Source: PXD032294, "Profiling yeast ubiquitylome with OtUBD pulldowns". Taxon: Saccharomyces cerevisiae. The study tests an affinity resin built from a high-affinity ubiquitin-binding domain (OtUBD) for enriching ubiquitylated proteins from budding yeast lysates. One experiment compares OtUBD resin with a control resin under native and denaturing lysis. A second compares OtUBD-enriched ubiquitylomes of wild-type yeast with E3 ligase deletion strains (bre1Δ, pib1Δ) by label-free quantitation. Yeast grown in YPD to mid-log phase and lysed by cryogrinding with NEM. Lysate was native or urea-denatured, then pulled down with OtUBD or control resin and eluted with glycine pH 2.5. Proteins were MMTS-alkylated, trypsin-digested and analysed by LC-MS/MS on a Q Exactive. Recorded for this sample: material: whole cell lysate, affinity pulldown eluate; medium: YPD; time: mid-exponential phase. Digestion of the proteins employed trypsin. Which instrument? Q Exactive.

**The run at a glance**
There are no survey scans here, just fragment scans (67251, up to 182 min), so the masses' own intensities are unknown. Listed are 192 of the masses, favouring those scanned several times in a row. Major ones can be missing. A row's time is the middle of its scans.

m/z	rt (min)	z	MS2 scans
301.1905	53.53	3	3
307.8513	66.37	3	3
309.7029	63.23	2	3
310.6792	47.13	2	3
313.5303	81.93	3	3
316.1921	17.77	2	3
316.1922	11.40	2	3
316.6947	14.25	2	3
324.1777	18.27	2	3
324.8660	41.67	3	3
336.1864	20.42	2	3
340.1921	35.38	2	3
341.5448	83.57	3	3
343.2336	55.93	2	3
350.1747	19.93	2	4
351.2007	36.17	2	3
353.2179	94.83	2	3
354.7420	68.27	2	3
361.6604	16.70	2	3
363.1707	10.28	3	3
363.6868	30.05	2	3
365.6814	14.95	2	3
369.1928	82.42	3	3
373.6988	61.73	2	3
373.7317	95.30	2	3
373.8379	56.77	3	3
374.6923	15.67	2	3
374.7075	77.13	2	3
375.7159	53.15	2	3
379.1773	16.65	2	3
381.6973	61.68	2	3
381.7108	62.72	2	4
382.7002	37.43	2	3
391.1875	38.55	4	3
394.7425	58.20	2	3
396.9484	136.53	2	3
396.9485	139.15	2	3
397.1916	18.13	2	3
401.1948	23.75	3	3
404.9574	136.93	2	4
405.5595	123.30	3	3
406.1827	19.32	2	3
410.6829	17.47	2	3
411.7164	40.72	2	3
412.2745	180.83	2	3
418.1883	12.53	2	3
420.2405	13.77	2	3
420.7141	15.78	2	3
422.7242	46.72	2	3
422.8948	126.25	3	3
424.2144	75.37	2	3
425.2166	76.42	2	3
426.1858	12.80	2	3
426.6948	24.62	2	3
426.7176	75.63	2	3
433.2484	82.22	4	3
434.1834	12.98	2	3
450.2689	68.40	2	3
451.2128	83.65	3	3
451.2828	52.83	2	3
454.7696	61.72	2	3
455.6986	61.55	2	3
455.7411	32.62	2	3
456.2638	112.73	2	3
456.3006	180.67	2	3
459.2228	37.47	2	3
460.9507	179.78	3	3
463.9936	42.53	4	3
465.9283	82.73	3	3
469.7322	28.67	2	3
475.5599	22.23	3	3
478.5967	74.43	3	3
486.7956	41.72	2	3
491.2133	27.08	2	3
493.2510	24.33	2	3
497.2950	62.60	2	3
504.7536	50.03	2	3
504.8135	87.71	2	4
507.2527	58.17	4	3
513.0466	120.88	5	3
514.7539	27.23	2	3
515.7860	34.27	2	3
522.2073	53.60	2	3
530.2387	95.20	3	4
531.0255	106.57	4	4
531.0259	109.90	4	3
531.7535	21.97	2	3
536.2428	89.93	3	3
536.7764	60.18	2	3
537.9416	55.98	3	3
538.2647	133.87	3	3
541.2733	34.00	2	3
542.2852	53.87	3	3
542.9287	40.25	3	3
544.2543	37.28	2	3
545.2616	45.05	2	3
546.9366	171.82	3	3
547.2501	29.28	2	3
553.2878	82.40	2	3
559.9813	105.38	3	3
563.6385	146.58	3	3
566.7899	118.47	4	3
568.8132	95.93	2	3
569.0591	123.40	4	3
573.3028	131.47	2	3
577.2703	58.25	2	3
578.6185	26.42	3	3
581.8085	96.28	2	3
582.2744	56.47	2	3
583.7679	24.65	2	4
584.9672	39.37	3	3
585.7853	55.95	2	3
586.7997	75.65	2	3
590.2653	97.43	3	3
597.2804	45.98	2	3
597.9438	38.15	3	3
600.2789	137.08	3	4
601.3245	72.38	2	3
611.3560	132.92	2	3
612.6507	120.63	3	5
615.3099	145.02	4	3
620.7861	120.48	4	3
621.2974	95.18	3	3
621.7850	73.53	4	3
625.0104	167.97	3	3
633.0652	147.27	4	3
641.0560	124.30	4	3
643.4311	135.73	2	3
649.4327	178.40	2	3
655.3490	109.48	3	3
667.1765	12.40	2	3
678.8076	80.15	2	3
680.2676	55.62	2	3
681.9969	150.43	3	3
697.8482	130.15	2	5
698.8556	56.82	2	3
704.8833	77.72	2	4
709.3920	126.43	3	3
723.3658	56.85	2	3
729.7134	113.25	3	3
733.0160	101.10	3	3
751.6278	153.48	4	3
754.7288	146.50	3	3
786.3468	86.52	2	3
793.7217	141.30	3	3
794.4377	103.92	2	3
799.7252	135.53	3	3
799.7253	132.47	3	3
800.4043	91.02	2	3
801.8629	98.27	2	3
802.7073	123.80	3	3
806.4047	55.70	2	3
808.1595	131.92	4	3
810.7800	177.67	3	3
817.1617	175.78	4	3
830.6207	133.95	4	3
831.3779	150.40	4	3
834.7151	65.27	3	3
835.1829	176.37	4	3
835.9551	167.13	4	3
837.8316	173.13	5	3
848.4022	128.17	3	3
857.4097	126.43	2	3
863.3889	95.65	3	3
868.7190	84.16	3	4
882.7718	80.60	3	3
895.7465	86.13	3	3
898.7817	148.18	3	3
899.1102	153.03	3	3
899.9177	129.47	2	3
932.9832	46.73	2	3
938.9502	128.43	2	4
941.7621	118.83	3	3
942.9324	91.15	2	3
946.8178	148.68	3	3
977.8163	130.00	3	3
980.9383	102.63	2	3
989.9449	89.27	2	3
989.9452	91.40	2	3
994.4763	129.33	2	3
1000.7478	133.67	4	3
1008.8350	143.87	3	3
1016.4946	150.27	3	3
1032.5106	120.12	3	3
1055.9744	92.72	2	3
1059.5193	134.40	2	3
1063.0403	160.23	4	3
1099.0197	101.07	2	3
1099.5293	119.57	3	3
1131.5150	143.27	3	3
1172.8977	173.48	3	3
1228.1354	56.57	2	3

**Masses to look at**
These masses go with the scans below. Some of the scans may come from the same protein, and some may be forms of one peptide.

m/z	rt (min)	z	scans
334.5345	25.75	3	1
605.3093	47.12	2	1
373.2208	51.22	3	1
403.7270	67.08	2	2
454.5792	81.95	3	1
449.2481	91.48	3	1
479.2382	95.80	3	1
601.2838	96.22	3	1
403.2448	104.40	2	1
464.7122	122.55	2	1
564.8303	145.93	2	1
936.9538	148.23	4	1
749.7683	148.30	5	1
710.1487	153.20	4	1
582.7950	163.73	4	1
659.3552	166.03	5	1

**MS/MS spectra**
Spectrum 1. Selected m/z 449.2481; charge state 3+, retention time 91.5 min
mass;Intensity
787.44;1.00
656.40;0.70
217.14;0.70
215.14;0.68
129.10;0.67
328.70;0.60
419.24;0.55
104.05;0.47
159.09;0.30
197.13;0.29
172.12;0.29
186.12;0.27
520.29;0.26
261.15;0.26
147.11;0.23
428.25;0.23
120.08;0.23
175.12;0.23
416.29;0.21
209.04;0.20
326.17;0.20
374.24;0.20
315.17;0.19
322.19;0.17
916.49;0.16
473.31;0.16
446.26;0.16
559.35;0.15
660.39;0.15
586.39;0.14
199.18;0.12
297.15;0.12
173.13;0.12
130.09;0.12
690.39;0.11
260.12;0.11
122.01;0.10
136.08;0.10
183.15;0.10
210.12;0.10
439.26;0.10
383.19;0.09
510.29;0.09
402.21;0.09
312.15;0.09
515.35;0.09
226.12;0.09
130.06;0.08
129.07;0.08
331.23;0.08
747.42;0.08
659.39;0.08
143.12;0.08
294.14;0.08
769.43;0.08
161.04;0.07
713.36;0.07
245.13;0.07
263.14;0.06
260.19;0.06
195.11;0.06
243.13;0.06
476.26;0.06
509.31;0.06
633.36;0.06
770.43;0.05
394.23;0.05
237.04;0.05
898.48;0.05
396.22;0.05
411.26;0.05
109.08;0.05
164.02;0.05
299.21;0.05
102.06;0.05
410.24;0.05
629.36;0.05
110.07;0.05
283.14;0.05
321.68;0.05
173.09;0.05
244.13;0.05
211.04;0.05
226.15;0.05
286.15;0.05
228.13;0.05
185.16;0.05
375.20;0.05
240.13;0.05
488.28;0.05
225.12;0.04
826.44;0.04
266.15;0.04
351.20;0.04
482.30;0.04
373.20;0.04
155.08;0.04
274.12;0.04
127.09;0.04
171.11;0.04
Peaks accounted for: immonium E 102.06, immonium M 104.05, immonium F 120.08, y1+ 175.12, y3++ 210.12, a2+ 217.14, b2+ 245.13, internal-GKE-H2O 297.15, internal-LGK 299.21, internal-GKE 315.17, y2+ 322.19, y7++ 394.23, y3-NH3+ 402.21, y3+ 419.24, internal-LGKE 428.25, y4+ 520.29, y6+ 690.39, b7+ 713.36, y7-H2O+ 769.43, y7+ 787.44, b8+ 826.44, y8-H2O+ 898.48, y8+ 916.49
Match: MLGKEPGLTPFR (0.99)
Source protein: Sterol-4-alpha-carboxylate 3-dehydrogenase ERG26, decarboxylating (ERG26, P53199)

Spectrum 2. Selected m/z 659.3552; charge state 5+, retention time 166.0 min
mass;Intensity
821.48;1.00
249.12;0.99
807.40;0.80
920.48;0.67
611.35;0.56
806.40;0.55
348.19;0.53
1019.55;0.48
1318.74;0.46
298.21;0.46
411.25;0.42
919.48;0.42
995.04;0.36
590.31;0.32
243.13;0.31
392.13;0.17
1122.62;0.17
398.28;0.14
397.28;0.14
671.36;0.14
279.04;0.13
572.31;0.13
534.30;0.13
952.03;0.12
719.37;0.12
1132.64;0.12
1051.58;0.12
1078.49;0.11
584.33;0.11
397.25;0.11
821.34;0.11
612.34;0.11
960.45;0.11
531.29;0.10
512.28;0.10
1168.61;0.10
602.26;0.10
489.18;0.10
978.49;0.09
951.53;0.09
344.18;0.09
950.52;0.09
Peaks accounted for: internal-LE 243.13, b2+ 249.12, internal-C[Methylthio]E 279.04, b3+ 348.19, internal-LC[Methylthio]E 392.13, y3+ 397.25, y7++ 411.25, internal-EPLC[Methylthio] 489.18, y4+ 512.28, b5-H2O+ 572.31, internal-PVHLH 584.33, b5+ 590.31, internal-PLC[Methylthio]EL 602.26, y5+ 611.35, y7+ 821.48, b16++ 919.48, y8+ 950.52, y17++ 951.53, y17++ 13C 952.03, y18++ 995.04, y19++ 1051.58, b9+ 1078.49, y10+ 1122.62, y12+ 1318.74
Match: TFVLEPLC[Methylthio]ELISPVHLHPVTAEPIVDHLK (0.99)
Source protein: Folic acid synthesis protein FOL1 (FOL1, P53848)

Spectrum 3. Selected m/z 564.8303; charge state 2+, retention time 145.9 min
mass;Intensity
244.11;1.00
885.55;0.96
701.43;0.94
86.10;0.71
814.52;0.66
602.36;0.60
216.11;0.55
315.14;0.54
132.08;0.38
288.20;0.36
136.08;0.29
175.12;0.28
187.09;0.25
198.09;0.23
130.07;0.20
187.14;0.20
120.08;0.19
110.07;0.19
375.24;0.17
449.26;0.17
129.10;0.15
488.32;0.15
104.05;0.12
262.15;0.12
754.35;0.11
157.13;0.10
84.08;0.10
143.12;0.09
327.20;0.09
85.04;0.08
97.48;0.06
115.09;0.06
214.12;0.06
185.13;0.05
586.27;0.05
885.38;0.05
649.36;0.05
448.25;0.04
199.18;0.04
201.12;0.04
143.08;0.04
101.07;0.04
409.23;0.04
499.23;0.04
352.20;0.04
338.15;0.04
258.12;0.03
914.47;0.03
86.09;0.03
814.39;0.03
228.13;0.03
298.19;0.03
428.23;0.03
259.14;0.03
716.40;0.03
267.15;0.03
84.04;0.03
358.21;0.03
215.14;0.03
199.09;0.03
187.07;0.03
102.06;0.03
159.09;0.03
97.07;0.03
Peaks accounted for: immonium L/I 86.10, internal-AL-CO 157.13, immonium W 159.09, y1+ 175.12, internal-AL 185.13, internal-IS 201.12, internal-VN 214.12, a2+ 216.11, internal-NI 228.13, b2+ 244.11, internal-WA 258.12, y2+ 262.15, b3+ 315.14, internal-LVN 327.20, y3-NH3+ 358.21, y3+ 375.24, b4+ 428.23, y4+ 488.32, y5+ 602.36, y6+ 701.43, y7+ 814.52, y8+ 885.55
Match: GWALVNIISR (0.99)
Source protein: ER membrane protein complex subunit 2 (EMC2, P47133)

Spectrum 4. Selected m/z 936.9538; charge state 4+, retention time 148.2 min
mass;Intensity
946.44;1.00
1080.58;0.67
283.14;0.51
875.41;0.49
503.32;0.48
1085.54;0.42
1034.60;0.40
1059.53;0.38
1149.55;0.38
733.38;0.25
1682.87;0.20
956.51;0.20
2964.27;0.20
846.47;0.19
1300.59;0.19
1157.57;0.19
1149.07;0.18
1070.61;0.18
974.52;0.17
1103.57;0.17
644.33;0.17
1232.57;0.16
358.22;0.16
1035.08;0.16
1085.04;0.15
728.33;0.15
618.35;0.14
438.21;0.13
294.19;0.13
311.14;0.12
Peaks accounted for: a3+ 294.19, b7++ 438.21, y4+ 503.32, y5+ 618.35, b6+ 728.33, y6+ 733.38, y7+ 846.47, b7+ 875.41, b8+ 946.44, y8-H2O+ 956.51, y8+ 974.52, b9+ 1059.53, y18-NH3++ 1085.04, y9-NH3+ 1085.54, y19-NH3++ 1149.07, b20++ 1157.57, b12-H2O+ 1300.59
Match: LAHYENFALGDSIQQEFVHNTDIQQLDDLKDK (0.90)
Source protein: Folic acid synthesis protein FOL1 (FOL1, P53848)

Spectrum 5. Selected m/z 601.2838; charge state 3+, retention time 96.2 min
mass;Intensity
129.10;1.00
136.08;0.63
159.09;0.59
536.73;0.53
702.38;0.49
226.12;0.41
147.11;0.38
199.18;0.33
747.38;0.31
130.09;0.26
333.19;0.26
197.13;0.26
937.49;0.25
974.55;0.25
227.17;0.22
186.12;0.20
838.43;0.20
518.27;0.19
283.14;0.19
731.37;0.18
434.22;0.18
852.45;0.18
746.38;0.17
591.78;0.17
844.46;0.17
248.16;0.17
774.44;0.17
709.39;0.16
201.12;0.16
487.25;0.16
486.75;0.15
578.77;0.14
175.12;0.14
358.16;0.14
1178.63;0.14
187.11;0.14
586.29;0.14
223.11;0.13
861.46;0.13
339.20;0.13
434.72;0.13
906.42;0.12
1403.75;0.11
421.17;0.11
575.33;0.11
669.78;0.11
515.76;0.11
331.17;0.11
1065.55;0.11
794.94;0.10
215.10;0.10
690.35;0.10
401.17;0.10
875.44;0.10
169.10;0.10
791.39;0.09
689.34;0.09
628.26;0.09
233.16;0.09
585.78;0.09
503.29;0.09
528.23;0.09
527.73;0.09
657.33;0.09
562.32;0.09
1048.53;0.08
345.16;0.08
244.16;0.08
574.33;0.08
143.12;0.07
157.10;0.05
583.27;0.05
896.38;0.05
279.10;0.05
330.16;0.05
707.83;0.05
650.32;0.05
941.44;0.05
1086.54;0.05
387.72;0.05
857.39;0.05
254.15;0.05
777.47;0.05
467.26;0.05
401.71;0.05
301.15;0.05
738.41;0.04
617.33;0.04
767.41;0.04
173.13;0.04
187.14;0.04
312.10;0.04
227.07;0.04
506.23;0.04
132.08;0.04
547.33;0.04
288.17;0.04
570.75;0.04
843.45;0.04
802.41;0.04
Peaks accounted for: y1-H2O+ 129.10, y1-NH3+ 130.09, immonium Y 136.08, y1+ 147.11, immonium W 159.09, a2+ 197.13, internal-DTL 330.16, y2+ 333.19, b8++ 506.23, y4+ 547.33, b9++ 570.75, b10++ 628.26, y10++ 650.32, b11-H2O++ 669.78, y11++ 707.83, y6+ 791.39, y7+ 906.42
Match: [Gln->pyro-Glu]-QLYDKQHDEDTLWK (0.60); alternatively [Gln->pyro-Glu]-QIYDKQHDEDTLWK (0.35)
The sequence fits with Ile and with Leu.
Source protein: Folic acid synthesis protein FOL1 (FOL1, P53848)

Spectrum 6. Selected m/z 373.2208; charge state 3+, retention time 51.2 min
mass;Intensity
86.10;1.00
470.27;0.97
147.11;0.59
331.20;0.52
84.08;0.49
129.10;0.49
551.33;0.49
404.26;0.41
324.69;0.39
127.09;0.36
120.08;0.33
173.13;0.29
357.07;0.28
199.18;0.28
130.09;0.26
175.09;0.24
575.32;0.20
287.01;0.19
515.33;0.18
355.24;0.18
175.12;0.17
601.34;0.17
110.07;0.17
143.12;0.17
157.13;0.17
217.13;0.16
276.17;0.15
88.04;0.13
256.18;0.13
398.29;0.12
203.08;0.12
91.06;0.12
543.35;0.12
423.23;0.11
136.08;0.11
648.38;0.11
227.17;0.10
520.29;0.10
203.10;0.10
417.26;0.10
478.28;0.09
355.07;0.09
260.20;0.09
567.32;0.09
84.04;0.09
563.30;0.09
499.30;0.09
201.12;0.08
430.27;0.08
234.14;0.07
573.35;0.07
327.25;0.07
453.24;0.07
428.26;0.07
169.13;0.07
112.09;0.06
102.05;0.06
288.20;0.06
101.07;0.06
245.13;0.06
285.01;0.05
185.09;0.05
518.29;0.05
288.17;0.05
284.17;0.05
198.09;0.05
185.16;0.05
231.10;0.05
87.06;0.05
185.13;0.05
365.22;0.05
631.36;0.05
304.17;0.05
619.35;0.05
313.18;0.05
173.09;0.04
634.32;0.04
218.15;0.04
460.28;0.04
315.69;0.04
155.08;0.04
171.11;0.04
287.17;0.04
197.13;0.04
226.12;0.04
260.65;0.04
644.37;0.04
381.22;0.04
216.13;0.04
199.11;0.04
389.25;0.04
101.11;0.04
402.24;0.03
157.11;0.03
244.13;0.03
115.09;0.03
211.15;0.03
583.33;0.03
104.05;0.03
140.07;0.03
Peaks accounted for: immonium K-NH3 84.08, immonium D 88.04, immonium K 101.11, immonium R-NH3 112.09, b2-NH3++ 120.08, y1-H2O+ 129.10, y1-NH3+ 130.09, y1+ 147.11, b2+ 256.18, y4++ 276.17, b5++ 284.17, y5-H2O++ 315.69, y5++ 324.69, a3+ 327.25, b3+ 355.24, y3+ 404.26, y7-NH3++ 423.23, b4-NH3+ 453.24, b4+ 470.27, y4+ 551.33, b5+ 567.32, y5+ 648.38
Match: RVVDPFTRK (0.99)
Source protein: Small ribosomal subunit protein eS1A (RPS1A, P33442)

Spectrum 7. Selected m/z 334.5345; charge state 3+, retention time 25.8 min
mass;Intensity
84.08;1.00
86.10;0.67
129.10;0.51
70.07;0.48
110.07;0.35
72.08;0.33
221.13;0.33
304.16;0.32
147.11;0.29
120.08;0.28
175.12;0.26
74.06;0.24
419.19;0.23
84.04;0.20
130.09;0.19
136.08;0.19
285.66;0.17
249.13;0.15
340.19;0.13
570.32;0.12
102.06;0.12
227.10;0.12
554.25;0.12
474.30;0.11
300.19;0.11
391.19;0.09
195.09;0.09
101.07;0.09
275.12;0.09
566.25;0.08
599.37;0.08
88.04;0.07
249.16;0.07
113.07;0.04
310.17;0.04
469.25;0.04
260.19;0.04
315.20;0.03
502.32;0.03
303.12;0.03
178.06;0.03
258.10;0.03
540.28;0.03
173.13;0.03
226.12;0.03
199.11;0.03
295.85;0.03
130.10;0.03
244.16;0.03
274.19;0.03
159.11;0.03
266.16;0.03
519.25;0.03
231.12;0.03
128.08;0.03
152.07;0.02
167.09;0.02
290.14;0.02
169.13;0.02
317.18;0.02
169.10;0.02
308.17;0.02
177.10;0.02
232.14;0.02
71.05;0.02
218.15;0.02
Peaks accounted for: immonium P 70.07, y1++ 74.06, immonium E-H2O 84.04, immonium K-NH3 84.08, immonium L/I 86.10, immonium E 102.06, immonium H 110.07, y1-H2O+ 129.10, y1-NH3+ 130.09, y1+ 147.11, b2-NH3+ 249.13, y2+ 260.19, b2+ 266.16, y5++ 300.19, internal-PEL 340.19, y4+ 502.32, y5+ 599.37
Match: KHHPELLK (0.95)
Source protein: Putative glucokinase-2 (EMI2, Q04409)

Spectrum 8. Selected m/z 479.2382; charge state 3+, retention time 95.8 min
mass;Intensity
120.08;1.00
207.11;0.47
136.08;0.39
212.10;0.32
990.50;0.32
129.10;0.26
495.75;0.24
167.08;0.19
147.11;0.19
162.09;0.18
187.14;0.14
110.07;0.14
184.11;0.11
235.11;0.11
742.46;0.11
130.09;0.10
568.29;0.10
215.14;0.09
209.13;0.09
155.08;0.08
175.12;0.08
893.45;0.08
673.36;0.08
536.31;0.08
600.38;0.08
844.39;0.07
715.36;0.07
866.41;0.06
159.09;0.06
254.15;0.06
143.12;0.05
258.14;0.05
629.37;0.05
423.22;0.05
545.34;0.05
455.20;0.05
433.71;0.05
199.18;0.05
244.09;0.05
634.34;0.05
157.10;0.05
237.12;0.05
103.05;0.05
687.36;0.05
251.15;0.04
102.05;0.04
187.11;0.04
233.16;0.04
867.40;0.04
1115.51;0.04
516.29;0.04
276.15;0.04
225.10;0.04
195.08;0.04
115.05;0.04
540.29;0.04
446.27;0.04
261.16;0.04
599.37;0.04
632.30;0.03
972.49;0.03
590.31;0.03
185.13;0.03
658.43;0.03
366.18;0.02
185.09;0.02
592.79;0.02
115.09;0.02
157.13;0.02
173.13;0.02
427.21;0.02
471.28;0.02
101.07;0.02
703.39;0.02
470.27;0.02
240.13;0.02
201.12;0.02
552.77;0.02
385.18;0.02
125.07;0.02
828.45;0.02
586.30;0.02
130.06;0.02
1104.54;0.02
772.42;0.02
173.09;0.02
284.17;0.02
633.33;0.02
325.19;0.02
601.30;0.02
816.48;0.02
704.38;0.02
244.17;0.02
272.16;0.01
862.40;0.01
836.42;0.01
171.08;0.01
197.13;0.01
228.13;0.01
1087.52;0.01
Peaks accounted for: immonium E 102.05, immonium H 110.07, immonium F 120.08, y1-H2O+ 129.10, y2-NH3++ 130.06, y1-NH3+ 130.09, immonium Y 136.08, y1+ 147.11, internal-PG 155.08, internal-SP-CO 157.10, internal-SP-H2O 167.08, internal-PN-CO 184.11, internal-SP 185.09, a2+ 207.11, internal-PN 212.10, internal-LF-CO 233.16, b2+ 235.11, internal-HL 251.15, y2-H2O+ 258.14, internal-LF 261.16, y2+ 276.15, internal-PNPG 366.18, y3+ 423.22, internal-PGYH 455.20, y8++ 495.75, y4+ 536.31, y9++ 552.77, internal-PGYHL 568.29, y10-NH3++ 592.79, y10++ 601.30, y5+ 673.36, internal-PGYHLF 715.36, y6+ 836.42, y7+ 893.45, y8-H2O+ 972.49, y8+ 990.50, y9-NH3+ 1087.52, y9+ 1104.54
Match: FSPNPGYHLFEK (0.99)
Source protein: Putative glucokinase-2 (EMI2, Q04409)

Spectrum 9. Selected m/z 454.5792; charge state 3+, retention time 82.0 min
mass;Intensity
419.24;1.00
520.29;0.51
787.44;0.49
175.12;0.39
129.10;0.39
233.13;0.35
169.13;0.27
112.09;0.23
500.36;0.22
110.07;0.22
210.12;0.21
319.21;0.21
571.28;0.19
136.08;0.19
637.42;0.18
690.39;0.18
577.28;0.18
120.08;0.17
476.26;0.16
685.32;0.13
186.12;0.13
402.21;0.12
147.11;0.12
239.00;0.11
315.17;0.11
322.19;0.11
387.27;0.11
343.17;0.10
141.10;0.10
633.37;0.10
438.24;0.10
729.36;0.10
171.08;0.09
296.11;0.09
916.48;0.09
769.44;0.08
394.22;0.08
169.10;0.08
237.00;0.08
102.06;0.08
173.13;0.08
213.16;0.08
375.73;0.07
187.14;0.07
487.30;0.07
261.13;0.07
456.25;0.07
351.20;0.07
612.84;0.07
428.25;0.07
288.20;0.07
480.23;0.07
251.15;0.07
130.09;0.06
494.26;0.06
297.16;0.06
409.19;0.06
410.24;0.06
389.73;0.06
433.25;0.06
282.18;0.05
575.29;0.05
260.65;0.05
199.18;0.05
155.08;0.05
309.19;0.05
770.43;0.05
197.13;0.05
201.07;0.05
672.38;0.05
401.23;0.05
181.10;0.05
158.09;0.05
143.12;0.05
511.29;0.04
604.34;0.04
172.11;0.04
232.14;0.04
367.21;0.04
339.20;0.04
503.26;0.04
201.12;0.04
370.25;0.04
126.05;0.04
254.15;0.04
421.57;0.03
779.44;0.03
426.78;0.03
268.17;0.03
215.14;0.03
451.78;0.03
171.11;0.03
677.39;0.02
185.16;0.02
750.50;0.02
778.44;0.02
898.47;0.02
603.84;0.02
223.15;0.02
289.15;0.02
Compared with scan 1, this peptide measures about 15.99 Da heavier. Recurring here: scan 1's y2+, y3+, y3++, y4+, y6+, y7+, y7++ and y8+. Shifted by that mass: that scan's b2+ to 261.13, b7+ to 729.36.
Peaks accounted for: immonium E 102.06, immonium R-NH3 112.09, immonium F 120.08, internal-LG-CO 143.12, internal-PG 155.08, y1-NH3+ 158.09, internal-LG 171.11, y1+ 175.12, internal-GK 186.12, internal-LT-CO 187.14, b2-CH4SO+ 197.13, y3++ 210.12, internal-LT 215.14, a2+ 233.13, b3-CH4SO+ 254.15, y4++ 260.65, b2+ 261.13, internal-PGL 268.17, internal-GKE-H2O 297.16, internal-GKE 315.17, y2+ 322.19, y7++ 394.22, y3-H2O+ 401.23, y3-NH3+ 402.21, y3+ 419.24, internal-LGKE 428.25, precursor-CH4SO+++ 433.25, y4-NH3+ 503.26, b5-CH4SO+ 511.29, y4+ 520.29, b5+ 575.29, y5+ 633.37, y6-H2O+ 672.38, y6+ 690.39, b7+ 729.36, y7-H2O+ 769.44, b8-CH4SO+ 778.44, y7+ 787.44, y8-H2O+ 898.47, y8+ 916.48
Match: M[Oxidation]LGKEPGLTPFR (0.99)
Source protein: Sterol-4-alpha-carboxylate 3-dehydrogenase ERG26, decarboxylating (ERG26, P53199)

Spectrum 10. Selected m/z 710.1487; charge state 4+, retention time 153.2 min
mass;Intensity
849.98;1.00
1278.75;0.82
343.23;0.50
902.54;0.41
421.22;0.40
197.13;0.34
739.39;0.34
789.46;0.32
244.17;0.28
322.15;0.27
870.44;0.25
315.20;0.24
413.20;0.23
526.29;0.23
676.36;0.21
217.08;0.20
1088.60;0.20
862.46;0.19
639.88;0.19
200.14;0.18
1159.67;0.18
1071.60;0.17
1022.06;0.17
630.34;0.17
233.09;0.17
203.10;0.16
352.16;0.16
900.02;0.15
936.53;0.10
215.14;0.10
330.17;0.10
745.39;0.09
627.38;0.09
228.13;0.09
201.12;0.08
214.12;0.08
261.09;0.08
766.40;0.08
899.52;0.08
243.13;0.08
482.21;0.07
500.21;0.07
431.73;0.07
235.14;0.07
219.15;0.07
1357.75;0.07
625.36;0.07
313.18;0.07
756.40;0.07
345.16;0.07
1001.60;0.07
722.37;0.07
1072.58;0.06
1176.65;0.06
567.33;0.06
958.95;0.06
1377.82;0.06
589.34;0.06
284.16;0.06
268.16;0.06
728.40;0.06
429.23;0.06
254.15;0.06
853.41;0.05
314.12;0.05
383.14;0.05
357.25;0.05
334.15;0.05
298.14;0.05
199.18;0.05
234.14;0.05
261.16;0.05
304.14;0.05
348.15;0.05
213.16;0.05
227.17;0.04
Peaks accounted for: b3+ 268.16, internal-PVS 284.16, internal-PSH-H2O 304.14, internal-PSH 322.15, internal-SEI 330.17, y3+ 343.23, internal-VNM 345.16, internal-PVSE 413.20, internal-VPSH 421.22, internal-VSEI 429.23, internal-PVSEI 526.29, internal-PVSEIV 625.36, y11++ 639.88, b14-NH3++ 722.37, y6+ 728.40, y15++ 849.98, y16++ 899.52, y16++ 13C 900.02, y18++ 1022.06, y19++ 1071.60, y11+ 1278.75, y12+ 1377.82
Match: VAPVSEIVNMVPSHVPQVLINRDPVK (0.90)
Source protein: NAD-dependent histone deacetylase SIR2 (SIR2, P06700)

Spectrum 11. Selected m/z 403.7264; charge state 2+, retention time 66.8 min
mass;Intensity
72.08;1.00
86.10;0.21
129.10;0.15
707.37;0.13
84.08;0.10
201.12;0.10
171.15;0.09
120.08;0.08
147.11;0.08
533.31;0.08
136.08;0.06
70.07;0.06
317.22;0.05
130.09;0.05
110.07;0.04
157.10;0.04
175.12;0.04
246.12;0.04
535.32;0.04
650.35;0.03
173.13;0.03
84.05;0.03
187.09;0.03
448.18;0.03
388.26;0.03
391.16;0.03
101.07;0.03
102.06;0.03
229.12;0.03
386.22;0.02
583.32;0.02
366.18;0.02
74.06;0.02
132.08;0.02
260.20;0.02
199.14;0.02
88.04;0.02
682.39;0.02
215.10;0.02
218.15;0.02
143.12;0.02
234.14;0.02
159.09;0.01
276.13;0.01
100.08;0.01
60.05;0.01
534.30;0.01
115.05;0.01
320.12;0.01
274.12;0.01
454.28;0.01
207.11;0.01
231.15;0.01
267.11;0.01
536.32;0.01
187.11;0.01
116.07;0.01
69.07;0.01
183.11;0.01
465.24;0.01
Peaks accounted for: immonium V 72.08, immonium K-NH3 84.08, immonium L/I 86.10, immonium D 88.04, immonium F 120.08, a2+ 129.10, y1-NH3+ 130.09, y1+ 147.11, b2+ 157.10, y2+ 260.20, internal-FAG 276.13, y3+ 317.22, internal-GDF 320.12, y4+ 388.26, internal-GDFA 391.16, y5+ 535.32, y6+ 650.35, y7+ 707.37
Match: VGDFAGIK (0.90)
Source protein: Alcohol dehydrogenase 5 (ADH5, P38113)

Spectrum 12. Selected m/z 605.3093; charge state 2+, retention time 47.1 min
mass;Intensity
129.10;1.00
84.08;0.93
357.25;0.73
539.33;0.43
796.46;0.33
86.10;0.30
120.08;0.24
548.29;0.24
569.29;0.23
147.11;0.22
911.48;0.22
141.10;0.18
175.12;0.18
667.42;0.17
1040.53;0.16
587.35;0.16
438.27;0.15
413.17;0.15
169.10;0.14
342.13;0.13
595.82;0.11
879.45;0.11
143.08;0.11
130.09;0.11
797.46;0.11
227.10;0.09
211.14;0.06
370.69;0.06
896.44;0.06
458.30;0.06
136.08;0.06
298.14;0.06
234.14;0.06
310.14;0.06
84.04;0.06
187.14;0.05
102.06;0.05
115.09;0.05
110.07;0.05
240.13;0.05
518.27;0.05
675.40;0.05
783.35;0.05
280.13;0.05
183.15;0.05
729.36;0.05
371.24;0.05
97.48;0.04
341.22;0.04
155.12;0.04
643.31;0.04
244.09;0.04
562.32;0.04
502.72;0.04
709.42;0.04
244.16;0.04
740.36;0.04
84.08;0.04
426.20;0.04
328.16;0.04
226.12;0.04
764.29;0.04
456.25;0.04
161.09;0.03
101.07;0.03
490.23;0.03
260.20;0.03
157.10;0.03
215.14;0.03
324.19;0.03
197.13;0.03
Peaks accounted for: -
Match: unidentified

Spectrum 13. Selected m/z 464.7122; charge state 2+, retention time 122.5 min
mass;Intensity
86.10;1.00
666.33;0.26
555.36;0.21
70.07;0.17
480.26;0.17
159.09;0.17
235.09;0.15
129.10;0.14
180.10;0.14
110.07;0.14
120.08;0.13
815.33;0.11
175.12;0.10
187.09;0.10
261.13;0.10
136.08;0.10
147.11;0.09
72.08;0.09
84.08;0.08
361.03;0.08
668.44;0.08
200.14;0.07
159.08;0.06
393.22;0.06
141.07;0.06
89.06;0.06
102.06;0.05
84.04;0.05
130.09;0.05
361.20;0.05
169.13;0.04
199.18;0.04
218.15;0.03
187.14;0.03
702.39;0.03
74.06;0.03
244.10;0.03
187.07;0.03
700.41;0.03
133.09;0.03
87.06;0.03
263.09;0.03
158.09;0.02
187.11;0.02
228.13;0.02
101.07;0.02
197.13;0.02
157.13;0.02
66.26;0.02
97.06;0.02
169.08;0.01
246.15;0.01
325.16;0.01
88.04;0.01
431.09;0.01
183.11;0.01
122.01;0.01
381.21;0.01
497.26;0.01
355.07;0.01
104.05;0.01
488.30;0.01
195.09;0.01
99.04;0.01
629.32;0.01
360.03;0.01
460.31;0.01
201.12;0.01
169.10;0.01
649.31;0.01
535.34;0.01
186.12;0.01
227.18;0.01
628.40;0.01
Peaks accounted for: immonium L/I 86.10, immonium F 120.08, y1-NH3+ 158.09, immonium W 159.09, y1+ 175.12, a2+ 235.09, y2+ 246.15, b2+ 263.09, y5-NH3++ 325.16, y3+ 393.22, y4+ 480.26, y5-NH3+ 649.31, y5+ 666.33, y6+ 815.33
Match: LC[Methylthio]WSFAR (0.99)
Source protein: Choline transporter (HNM1, P19807)

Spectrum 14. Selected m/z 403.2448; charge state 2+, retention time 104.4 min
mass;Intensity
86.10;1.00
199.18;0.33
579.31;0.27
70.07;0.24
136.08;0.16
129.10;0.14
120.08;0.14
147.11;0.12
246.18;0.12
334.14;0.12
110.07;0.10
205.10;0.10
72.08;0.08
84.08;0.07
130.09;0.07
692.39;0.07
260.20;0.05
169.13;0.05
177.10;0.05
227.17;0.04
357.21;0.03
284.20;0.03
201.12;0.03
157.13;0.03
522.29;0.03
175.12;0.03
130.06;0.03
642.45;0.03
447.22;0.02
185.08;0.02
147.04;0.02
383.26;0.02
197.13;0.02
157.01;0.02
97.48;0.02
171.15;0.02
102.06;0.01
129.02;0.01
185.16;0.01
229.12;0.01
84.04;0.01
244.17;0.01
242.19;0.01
Peaks accounted for: immonium V 72.08, immonium E-H2O 84.04, immonium K-NH3 84.08, immonium L/I 86.10, immonium E 102.06, immonium F 120.08, y1-H2O+ 129.10, y1-NH3+ 130.09, y1+ 147.11, internal-GF-CO 177.10, a2+ 199.18, internal-EV-CO 201.12, internal-GF 205.10, b2+ 227.17, internal-EV 229.12, y2+ 246.18, b3+ 284.20, internal-GFE 334.14, y3-H2O+ 357.21, internal-LGFE 447.22, y4+ 522.29, y5+ 579.31, y6+ 692.39
Match: LLGFEVK (0.99)
Source protein: NAD-dependent histone deacetylase SIR2 (SIR2, P06700)

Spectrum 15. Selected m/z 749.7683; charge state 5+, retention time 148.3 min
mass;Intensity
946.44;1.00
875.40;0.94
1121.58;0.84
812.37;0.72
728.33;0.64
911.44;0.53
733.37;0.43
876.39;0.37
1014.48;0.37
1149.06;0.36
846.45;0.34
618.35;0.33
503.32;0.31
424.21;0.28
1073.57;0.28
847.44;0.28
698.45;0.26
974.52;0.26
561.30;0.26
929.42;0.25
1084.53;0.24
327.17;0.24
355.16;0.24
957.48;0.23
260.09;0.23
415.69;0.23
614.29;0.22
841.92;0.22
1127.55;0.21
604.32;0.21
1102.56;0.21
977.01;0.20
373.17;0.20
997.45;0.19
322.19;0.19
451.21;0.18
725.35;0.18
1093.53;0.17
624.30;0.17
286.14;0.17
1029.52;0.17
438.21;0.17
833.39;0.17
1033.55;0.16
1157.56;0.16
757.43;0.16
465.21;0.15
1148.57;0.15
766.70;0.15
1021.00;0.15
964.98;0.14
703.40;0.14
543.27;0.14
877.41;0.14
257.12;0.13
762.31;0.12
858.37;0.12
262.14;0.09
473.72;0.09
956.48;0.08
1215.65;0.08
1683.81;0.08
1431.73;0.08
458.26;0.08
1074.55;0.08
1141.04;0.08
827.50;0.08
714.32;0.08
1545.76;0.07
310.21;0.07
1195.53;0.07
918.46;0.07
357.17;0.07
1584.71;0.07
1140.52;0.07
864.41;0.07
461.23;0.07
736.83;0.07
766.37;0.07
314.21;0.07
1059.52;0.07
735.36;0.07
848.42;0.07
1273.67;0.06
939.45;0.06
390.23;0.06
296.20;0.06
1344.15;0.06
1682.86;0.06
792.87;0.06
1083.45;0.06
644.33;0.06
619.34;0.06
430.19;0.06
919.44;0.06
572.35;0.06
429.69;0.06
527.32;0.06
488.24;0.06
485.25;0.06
Same neutral mass as scan 4, at another charge and at about the same time. Shared peaks include that scan's b8+, b9+, b20++, y4+, y5+, y6+, y7+ and y8+.
Peaks accounted for: internal-QQ 257.12, internal-GDS 260.09, y2+ 262.14, internal-LGD 286.14, b3+ 322.19, internal-DIQ 357.17, internal-LGDS 373.17, y3+ 390.23, b7-NH3++ 429.69, b7-NH3++ 13C 430.19, b7++ 438.21, b8-NH3++ 465.21, b8++ 473.72, b4+ 485.25, y4+ 503.32, y9-NH3++ 543.27, b5+ 614.29, y5+ 618.35, b6+ 728.33, y6+ 733.37, y14++ 841.92, y7+ 846.45, b7-NH3+ 858.37, b7+ 875.40, b8-NH3+ 929.42, b8+ 946.44, y16-NH3++ 956.48, y25+++ 957.48, y16++ 964.98, y8+ 974.52, y17-NH3++ 1021.00, y17++ 1029.52, b9+ 1059.52, y18-H2O++ 1084.53, y18++ 1093.53, y9+ 1102.56, y19-H2O++ 1148.57, y19-NH3++ 1149.06, b20++ 1157.56, y10+ 1215.65, y12+ 1431.73, y13+ 1545.76
Match: LAHYENFALGDSIQQEFVHNTDIQQLDDLKDK (0.99)
Source protein: Folic acid synthesis protein FOL1 (FOL1, P53848)

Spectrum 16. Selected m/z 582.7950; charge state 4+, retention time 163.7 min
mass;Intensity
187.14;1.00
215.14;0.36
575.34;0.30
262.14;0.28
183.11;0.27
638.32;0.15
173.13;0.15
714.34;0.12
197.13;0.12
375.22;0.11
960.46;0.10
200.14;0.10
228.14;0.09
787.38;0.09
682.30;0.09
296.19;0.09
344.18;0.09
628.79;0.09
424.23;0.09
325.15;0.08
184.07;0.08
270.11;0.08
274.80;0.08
Peaks accounted for: -
Match: none found

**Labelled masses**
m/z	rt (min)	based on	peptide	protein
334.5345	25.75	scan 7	KHHPELLK	EMI2
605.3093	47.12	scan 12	unknown	-
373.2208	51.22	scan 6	RVVDPFTRK	RPS1A
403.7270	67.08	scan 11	VGDFAGIK	ADH5
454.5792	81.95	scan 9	M[Oxidation]LGKEPGLTPFR	ERG26
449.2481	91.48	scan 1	MLGKEPGLTPFR	ERG26
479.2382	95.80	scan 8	FSPNPGYHLFEK	EMI2
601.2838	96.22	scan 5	[Gln->pyro-Glu]-QLYDKQHDEDTLWK (I or L uncertain)	FOL1
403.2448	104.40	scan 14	LLGFEVK	SIR2
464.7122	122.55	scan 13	LC[Methylthio]WSFAR	HNM1
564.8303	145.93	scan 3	GWALVNIISR	EMC2
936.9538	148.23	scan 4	LAHYENFALGDSIQQEFVHNTDIQQLDDLKDK	FOL1
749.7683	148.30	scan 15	LAHYENFALGDSIQQEFVHNTDIQQLDDLKDK	FOL1
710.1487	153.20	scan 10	VAPVSEIVNMVPSHVPQVLINRDPVK	SIR2
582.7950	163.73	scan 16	unknown	-
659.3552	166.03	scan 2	TFVLEPLC[Methylthio]ELISPVHLHPVTAEPIVDHLK	FOL1

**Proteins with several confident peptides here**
- Scans 2, 4, 5 and 15: 3 peptides of Folic acid synthesis protein FOL1 (FOL1, P53848). These scans cover residues 424-466 and 653-684 of its 824 residues.
- Scans 7 and 8: 2 peptides of Putative glucokinase-2 (EMI2, Q04409). These scans cover residues 142-149 and 313-324 of its 500 residues.
- Scans 10 and 14: 2 peptides of NAD-dependent histone deacetylase SIR2 (SIR2, P06700). These scans cover residues 170-176 and 476-501 of its 562 residues.